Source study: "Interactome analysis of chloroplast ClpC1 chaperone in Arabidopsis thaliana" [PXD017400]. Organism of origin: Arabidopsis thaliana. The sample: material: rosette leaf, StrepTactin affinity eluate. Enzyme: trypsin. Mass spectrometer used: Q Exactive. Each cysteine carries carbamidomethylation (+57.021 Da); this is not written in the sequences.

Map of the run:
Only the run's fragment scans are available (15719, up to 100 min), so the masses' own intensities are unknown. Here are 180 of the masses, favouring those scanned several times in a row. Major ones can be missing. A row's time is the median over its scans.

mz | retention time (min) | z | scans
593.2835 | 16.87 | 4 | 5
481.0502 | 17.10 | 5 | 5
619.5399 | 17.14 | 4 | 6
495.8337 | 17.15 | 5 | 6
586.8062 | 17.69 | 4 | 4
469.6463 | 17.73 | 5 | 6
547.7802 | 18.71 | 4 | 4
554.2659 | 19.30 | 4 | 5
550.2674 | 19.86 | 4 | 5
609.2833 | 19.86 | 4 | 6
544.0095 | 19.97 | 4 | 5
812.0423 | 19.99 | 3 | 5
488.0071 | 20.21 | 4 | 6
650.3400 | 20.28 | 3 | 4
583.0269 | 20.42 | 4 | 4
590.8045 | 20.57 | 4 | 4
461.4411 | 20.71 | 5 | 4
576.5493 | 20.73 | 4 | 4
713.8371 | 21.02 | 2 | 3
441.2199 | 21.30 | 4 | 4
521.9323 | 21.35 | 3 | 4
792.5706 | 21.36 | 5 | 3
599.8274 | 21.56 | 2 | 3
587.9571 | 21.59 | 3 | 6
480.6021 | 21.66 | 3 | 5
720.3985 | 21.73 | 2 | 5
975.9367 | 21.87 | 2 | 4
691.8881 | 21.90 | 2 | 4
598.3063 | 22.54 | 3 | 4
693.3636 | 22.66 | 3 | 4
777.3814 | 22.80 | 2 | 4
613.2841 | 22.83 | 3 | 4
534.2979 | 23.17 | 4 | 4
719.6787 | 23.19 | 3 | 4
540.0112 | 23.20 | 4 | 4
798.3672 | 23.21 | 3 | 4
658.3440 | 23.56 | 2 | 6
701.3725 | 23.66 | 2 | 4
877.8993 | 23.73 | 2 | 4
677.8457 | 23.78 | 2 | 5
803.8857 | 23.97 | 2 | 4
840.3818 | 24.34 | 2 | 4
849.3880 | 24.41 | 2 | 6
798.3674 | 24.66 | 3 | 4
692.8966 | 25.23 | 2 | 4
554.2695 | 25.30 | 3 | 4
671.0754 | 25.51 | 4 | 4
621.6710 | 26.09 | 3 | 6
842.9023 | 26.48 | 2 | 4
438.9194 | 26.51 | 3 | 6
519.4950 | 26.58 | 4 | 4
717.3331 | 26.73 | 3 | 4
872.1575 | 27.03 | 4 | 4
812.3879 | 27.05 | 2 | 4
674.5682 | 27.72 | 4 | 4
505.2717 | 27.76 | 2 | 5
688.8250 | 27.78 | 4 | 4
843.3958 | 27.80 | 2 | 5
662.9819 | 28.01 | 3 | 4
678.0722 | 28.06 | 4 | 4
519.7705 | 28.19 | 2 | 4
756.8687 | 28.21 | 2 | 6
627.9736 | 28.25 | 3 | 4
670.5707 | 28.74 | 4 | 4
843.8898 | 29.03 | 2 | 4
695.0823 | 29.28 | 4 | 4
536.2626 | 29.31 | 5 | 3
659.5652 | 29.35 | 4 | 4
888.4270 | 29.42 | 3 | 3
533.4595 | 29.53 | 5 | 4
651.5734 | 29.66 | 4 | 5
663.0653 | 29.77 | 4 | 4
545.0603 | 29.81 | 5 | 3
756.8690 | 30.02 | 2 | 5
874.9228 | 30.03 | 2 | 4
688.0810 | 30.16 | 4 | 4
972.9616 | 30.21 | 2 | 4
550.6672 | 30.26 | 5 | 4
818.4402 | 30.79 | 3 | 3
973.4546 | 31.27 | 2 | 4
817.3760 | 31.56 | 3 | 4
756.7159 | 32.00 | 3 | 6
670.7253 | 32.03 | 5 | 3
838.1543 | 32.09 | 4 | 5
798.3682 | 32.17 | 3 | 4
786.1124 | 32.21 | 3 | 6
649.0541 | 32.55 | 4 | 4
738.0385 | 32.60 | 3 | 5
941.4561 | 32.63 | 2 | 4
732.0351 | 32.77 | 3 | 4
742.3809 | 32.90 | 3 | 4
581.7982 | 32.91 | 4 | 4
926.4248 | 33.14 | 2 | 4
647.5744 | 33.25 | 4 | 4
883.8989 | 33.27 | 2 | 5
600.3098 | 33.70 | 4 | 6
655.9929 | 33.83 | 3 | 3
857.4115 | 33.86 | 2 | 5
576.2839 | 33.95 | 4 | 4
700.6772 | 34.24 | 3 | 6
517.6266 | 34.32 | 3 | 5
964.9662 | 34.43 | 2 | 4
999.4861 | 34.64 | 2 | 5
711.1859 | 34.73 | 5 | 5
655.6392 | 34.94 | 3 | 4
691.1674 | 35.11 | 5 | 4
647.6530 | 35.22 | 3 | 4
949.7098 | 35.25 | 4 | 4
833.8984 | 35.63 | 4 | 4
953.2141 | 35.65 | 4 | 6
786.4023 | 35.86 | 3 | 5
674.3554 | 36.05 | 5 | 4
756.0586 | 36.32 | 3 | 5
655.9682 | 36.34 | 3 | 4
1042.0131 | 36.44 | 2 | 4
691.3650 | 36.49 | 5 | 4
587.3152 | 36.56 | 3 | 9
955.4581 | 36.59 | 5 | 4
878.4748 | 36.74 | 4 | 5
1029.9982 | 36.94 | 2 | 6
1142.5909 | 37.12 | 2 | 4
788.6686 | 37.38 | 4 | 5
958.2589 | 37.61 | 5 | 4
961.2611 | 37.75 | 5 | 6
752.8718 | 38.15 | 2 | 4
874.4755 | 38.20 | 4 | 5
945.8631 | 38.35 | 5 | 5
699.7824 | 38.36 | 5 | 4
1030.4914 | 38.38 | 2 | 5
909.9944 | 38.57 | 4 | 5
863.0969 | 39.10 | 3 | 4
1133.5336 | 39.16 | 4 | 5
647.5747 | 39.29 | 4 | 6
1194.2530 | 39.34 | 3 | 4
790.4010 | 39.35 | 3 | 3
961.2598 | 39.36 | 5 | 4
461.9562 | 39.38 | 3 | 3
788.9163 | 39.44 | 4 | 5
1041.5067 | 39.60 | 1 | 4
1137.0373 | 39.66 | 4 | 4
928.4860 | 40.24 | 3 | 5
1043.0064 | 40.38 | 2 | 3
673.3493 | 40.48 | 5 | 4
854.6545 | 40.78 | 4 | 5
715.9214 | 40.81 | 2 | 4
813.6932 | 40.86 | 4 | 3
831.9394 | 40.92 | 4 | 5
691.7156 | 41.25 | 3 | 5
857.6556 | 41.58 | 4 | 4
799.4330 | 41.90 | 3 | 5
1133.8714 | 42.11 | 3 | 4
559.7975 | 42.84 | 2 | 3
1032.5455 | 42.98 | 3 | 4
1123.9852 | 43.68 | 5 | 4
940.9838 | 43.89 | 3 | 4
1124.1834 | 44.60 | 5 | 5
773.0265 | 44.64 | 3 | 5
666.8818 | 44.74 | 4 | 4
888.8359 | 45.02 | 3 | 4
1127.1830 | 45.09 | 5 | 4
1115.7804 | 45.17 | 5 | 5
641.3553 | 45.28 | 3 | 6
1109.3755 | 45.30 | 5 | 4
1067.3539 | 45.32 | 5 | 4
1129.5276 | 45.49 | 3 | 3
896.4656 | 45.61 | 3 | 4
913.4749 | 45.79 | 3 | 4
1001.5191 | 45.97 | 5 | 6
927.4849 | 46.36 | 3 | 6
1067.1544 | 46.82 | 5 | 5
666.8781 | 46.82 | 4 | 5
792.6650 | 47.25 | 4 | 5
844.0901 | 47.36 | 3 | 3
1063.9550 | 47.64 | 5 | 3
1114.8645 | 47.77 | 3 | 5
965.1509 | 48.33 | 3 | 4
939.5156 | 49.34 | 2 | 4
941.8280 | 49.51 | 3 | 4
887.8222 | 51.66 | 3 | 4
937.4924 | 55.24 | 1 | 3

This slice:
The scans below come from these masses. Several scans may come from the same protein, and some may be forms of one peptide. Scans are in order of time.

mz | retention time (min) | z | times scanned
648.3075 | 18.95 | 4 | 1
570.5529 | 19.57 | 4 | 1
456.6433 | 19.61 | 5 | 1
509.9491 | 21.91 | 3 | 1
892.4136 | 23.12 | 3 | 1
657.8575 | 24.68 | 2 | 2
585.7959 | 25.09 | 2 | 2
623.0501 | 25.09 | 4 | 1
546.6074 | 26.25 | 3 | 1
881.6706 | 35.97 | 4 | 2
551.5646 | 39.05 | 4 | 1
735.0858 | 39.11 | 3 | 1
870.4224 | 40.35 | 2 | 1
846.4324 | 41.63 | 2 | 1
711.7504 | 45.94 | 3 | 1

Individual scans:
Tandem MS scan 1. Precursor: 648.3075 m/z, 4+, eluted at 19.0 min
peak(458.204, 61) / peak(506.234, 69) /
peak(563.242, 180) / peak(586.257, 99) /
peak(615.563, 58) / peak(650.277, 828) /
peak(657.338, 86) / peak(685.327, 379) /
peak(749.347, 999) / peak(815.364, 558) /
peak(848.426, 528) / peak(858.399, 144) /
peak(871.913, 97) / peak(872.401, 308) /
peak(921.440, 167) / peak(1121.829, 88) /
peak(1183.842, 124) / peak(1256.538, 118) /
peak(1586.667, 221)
Top hit: RGDEQVKEESGANN(deam)GGLVVSGDESR (75%) / RGDEQVKEESGAN(deam)NGGLVVSGDESR (15%)
These differ only in where the modification sits.
From: DNA gyrase subunit A, chloroplastic/mitochondrial (GYRA, Q9CAF6)
Peak annotations (best match): 458.204 is b4; 563.242 is y5; 586.257 is b5; 650.277 is y6; 657.338 is a6; 685.327 is b6; 749.347 is y7; 815.364 is b16++; 848.426 is y8; 871.913 is b17++; 921.440 is b18++

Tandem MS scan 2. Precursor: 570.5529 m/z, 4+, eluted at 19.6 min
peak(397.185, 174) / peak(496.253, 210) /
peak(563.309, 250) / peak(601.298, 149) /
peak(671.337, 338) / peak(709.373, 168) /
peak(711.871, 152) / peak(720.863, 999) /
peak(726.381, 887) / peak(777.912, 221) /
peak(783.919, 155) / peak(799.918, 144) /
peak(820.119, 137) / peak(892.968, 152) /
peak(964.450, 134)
Top hit: SATHVFAASDRPTVIYSSNKK (90%)
From: DNA damage-binding protein 1a (DDB1A, Q9M0V3)
Peak annotations: 397.185 is b4; 496.253 is b5; 563.309 is y5; 671.337 is b13++; 711.871 is b14-H2O++; 720.863 is b14++; 726.381 is y6

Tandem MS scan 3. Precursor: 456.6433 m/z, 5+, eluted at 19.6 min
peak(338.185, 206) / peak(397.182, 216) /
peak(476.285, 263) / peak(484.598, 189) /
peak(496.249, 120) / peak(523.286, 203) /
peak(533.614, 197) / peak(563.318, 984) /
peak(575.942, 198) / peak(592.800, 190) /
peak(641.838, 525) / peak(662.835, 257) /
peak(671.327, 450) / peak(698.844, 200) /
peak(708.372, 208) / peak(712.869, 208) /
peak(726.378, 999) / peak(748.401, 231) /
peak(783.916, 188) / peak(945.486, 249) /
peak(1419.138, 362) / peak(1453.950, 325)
The same neutral mass as scan 2, in a different charge state and at about the same time. The peaks in common include that scan's b4, b5, b13++, y5 and y6.
Top hit: SATHVFAASDRPTVIYSSNKK (90%)
From: DNA damage-binding protein 1a (DDB1A, Q9M0V3)
Peak annotations: 338.185 is THV internal; 397.182 is b4; 476.285 is y4; 496.249 is b5; 563.318 is y5; 671.327 is b13++; 708.372 is y6-H2O; 726.378 is y6

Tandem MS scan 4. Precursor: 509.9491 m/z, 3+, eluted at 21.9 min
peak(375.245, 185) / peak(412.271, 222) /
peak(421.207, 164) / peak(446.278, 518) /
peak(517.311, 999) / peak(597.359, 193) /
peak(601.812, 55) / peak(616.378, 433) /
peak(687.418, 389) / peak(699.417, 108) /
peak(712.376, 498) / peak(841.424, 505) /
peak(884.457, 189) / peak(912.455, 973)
Top hit: GRVVGQDEAVAAISR (99%)
From: Chaperone protein ClpD, chloroplastic (CLPD, P42762)
Peak annotations: 412.271 is b4; 421.207 is b8++; 446.278 is y4; 517.311 is y5; 597.359 is b6; 616.378 is y6; 687.418 is y7; 712.376 is b7; 841.424 is b8; 884.457 is a9; 912.455 is b9

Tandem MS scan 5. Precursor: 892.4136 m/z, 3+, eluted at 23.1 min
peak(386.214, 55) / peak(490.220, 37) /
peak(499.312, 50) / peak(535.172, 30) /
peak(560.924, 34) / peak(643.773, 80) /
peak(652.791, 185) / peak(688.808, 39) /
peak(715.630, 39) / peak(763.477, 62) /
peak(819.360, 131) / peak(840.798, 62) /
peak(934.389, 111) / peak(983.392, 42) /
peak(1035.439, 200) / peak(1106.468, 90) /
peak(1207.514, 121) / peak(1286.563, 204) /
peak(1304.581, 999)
Top hit: SALNIQNSNAESAAPTATDGNEESQR (60%) / other (40%)
From: Brefeldin A-inhibited guanine nucleotide-exchange protein 2 (BIG2, Q9LZX8), if the peptide is right
Peak annotations: 652.791 is y12++; 819.360 is y7; 934.389 is y8; 1035.439 is y9; 1106.468 is y10; 1207.514 is y11; 1286.563 is y12-H2O; 1304.581 is y12

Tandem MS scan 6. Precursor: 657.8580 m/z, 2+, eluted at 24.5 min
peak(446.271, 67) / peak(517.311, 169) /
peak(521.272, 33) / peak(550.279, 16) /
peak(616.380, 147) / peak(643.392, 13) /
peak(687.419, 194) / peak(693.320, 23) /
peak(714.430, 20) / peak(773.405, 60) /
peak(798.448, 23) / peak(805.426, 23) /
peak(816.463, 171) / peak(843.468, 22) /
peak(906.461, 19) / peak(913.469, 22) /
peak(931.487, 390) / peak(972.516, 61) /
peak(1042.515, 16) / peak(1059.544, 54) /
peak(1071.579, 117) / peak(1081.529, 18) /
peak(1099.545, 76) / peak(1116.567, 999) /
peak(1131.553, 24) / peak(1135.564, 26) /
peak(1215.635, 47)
Relative to scan 4, this peptide measures about 213.12 Da lighter. Shared peaks include scan 4's y4, y5, y6 and y7.
Top hit: VVGQDEAVAAISR (99%)
From: Chaperone protein ClpD, chloroplastic (CLPD, P42762)
Peak annotations: 446.271 is y4; 517.311 is y5; 521.272 is y10-H2O++; 550.279 is y11-NH3++; 616.380 is y6; 687.419 is y7; 798.448 is y8-H2O; 816.463 is y8; 913.469 is y9-H2O; 931.487 is y9; 1042.515 is y10-NH3; 1059.544 is y10; 1099.545 is y11-NH3; 1116.567 is y11; 1215.635 is y12

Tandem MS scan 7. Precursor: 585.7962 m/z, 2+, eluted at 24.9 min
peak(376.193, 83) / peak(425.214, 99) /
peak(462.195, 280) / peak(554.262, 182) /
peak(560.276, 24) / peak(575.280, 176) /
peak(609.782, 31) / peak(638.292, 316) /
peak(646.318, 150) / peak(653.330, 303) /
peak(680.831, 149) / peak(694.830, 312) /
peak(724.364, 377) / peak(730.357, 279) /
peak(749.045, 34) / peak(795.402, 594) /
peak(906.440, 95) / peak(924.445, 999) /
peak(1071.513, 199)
Top hit: VFEAAVEYSR (99%)
From: Chaperone protein ClpD, chloroplastic (CLPD, P42762)
Peak annotations: 376.193 is b3; 425.214 is y3; 554.262 is y4; 653.330 is y5; 724.364 is y6; 795.402 is y7; 906.440 is y8-H2O; 924.445 is y8; 1071.513 is y9

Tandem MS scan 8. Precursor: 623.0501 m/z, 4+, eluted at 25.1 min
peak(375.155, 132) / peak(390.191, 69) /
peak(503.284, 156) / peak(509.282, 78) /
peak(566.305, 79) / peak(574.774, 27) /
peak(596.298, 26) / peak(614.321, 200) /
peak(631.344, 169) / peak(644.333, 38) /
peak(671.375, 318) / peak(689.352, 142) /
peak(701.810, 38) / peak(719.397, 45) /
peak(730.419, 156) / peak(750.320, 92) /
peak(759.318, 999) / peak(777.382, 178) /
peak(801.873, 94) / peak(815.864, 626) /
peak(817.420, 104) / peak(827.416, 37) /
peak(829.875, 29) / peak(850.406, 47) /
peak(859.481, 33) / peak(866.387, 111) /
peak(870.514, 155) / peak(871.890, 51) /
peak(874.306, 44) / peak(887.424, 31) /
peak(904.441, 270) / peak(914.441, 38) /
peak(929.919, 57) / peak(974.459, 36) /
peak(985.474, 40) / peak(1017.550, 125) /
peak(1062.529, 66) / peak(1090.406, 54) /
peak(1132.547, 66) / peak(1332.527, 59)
Top hit: KGELTDGDAERDDDLEVQIENK (90%)
From: Brefeldin A-inhibited guanine nucleotide-exchange protein 2 (BIG2, Q9LZX8)
Peak annotations: 390.191 is y3; 503.284 is y4; 614.321 is y5-NH3; 631.344 is y5; 644.333 is b6; 701.810 is b13++; 730.419 is y6; 750.320 is b14-H2O++; 759.318 is b14++; 801.873 is y13++; 815.864 is b15++; 887.424 is b9; 929.919 is b17++

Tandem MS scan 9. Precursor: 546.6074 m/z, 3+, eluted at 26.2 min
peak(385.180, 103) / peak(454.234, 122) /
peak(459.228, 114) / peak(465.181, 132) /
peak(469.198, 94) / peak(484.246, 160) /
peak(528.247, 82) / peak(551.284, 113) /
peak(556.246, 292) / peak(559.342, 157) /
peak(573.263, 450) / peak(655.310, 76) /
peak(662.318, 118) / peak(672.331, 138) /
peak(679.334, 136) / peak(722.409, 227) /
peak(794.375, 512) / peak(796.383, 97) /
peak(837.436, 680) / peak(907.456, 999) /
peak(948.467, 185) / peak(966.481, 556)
Top hit: DKSQNVEDYEGIIK (90%)
From: hypothetical protein (AT9943_LOCUS8433, A0A7G2EF98)
Peak annotations: 559.342 is y5; 573.263 is b5; 655.310 is b6-NH3; 672.331 is b6; 722.409 is y6; 837.436 is y7; 948.467 is y8-H2O; 966.481 is y8

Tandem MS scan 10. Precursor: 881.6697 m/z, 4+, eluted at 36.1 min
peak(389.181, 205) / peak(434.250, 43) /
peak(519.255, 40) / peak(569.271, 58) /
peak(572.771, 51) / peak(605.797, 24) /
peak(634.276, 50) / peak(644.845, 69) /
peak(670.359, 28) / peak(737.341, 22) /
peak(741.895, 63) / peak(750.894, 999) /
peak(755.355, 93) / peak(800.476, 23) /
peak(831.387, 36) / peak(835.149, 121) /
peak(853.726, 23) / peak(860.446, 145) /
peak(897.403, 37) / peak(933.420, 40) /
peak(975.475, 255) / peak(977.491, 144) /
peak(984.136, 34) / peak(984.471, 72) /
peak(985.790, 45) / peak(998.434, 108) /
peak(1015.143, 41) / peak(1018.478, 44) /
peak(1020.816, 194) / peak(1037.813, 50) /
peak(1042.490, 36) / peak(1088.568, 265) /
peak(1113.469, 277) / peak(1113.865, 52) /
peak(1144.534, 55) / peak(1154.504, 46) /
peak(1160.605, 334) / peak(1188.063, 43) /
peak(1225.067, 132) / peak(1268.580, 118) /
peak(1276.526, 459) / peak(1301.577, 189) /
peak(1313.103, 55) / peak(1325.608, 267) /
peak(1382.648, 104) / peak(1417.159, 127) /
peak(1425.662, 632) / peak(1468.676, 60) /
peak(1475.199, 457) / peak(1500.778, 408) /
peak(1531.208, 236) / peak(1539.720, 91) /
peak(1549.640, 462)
Top hit: unknown

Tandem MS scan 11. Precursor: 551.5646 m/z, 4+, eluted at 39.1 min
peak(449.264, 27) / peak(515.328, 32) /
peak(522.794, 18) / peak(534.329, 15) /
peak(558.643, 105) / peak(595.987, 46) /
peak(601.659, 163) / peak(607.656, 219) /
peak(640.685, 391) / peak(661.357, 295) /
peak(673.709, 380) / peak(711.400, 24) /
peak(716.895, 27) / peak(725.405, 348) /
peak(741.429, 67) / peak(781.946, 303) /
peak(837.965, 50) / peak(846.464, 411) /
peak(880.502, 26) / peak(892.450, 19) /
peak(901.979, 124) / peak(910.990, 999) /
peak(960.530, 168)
Top hit: ALVVEELKNYFRPELLNR (99%)
From: Chaperone protein ClpD, chloroplastic (CLPD, P42762)
Peak annotations: 449.264 is y7++; 515.328 is y4; 522.794 is y8++; 607.656 is y14+++; 640.685 is y15+++; 661.357 is y10++; 673.709 is y16+++; 711.400 is y17+++; 716.895 is y11-NH3++; 725.405 is y11++; 741.429 is y6; 781.946 is y12++; 837.965 is y13-NH3++; 846.464 is y13++; 880.502 is y7-NH3; 901.979 is y14-H2O++; 910.990 is y14++; 960.530 is y15++

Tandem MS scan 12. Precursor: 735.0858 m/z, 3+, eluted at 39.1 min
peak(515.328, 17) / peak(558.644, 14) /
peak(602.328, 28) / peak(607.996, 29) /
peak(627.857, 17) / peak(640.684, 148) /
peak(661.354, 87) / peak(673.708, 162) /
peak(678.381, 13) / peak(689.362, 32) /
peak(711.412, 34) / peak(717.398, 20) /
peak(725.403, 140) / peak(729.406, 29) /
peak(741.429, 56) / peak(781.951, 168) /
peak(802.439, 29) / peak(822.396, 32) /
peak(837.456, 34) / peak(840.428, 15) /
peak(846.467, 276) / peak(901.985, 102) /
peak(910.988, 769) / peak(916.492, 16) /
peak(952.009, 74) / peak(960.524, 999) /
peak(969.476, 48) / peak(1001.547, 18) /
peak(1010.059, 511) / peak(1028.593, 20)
Same neutral mass as scan 11, in a different charge state and at about the same time. Recurring here: that scan's y10++, y11++, y12++, y13++, y14++, y15++, y15+++ and y16+++.
Top hit: ALVVEELKNYFRPELLNR (99%)
From: Chaperone protein ClpD, chloroplastic (CLPD, P42762)
Peak annotations: 515.328 is y4; 640.684 is y15+++; 661.354 is y10++; 673.708 is y16+++; 725.403 is y11++; 729.406 is precursor-NH3+++; 741.429 is y6; 781.951 is y12++; 837.456 is y13-H2O++; 846.467 is y13++; 901.985 is y14-H2O++; 910.988 is y14++; 952.009 is y15-NH3++; 960.524 is y15++; 1001.547 is y16-NH3++; 1010.059 is y16++

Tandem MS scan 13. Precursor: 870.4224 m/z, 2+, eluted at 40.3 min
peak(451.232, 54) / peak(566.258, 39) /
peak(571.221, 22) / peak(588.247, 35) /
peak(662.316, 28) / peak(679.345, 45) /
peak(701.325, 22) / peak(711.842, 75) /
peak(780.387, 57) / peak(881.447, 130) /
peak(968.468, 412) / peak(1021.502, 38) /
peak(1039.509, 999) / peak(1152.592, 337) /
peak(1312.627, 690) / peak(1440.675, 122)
Top hit: GELQCIASTTLDEFR (99%)
From: Chaperone protein ClpD, chloroplastic (CLPD, P42762)
Peak annotations: 451.232 is y3; 566.258 is y4; 571.221 is b5-NH3; 588.247 is b5; 662.316 is y5-NH3; 679.345 is y5; 701.325 is b6; 711.842 is y12-H2O++; 780.387 is y6; 881.447 is y7; 968.468 is y8; 1021.502 is y9-H2O; 1039.509 is y9; 1152.592 is y10; 1312.627 is y11; 1440.675 is y12

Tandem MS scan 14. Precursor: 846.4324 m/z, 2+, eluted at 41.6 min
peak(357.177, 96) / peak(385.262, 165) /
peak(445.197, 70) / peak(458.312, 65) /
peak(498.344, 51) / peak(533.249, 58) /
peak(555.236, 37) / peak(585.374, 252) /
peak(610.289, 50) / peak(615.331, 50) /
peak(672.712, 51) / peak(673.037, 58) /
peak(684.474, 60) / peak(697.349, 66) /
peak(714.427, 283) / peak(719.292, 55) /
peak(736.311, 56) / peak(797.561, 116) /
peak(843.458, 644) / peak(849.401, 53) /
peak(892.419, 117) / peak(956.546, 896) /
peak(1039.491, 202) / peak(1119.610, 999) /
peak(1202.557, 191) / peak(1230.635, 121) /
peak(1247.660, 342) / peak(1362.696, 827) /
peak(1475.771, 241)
Top hit: SELDQYLEESLIPR (98%)
From: F18B13.11 protein (F19K16.1, Q9S7T4)
Peak annotations: 357.177 is LDQ internal; 385.262 is y3; 445.197 is b4; 498.344 is y4; 555.236 is b5-H2O; 585.374 is y5; 615.331 is y10-H2O++; 714.427 is y6; 719.292 is b6-NH3; 736.311 is b6; 843.458 is y7; 849.401 is b7; 956.546 is y8; 1119.610 is y9; 1230.635 is y10-NH3; 1247.660 is y10; 1362.696 is y11; 1475.771 is y12

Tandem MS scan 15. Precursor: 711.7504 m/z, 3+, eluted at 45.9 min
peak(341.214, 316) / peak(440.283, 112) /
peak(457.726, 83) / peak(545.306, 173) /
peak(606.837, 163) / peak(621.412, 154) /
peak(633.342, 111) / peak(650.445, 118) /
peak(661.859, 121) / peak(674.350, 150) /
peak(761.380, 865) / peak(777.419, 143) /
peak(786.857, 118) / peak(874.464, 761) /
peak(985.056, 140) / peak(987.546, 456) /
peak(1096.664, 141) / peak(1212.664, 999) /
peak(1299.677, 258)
Top hit: LQVVPLLASPQLISELEQR (99%)
From: Bifunctional fucokinase/GDP-fucose pyrophosphorylase (FKGP, Q9LNJ9)
Peak annotations: 341.214 is b3; 440.283 is b4; 545.306 is y4; 606.837 is y10++; 674.350 is y5; 761.380 is y6; 874.464 is y7; 987.546 is y8; 1212.664 is y10; 1299.677 is y11

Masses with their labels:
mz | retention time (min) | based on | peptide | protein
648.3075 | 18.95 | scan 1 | RGDEQVKEESGANN(deam)GGLVVSGDESR (site uncertain) | GYRA
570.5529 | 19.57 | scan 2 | SATHVFAASDRPTVIYSSNKK | DDB1A
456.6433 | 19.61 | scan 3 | SATHVFAASDRPTVIYSSNKK | DDB1A
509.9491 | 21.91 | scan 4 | GRVVGQDEAVAAISR | CLPD
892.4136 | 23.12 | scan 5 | SALNIQNSNAESAAPTATDGNEESQR (uncertain) | BIG2, if the peptide is right
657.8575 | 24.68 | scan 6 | VVGQDEAVAAISR | CLPD
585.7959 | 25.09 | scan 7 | VFEAAVEYSR | CLPD
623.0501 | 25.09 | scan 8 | KGELTDGDAERDDDLEVQIENK | BIG2
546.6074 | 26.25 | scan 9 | DKSQNVEDYEGIIK | hypothetical protein (A0A7G2EF98)
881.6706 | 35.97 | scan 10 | unknown | -
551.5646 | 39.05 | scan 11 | ALVVEELKNYFRPELLNR | CLPD
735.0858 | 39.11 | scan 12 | ALVVEELKNYFRPELLNR | CLPD
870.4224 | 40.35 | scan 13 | GELQCIASTTLDEFR | CLPD
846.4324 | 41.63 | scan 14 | SELDQYLEESLIPR | F19K16.1
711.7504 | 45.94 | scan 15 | LQVVPLLASPQLISELEQR | FKGP

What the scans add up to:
- Scans 4, 6, 7, 11, 12 and 13: 5 peptides of Chaperone protein ClpD, chloroplastic (CLPD, P42762). These scans cover residues 175-184, 420-434, 627-641 and 810-827 of its 945 residues.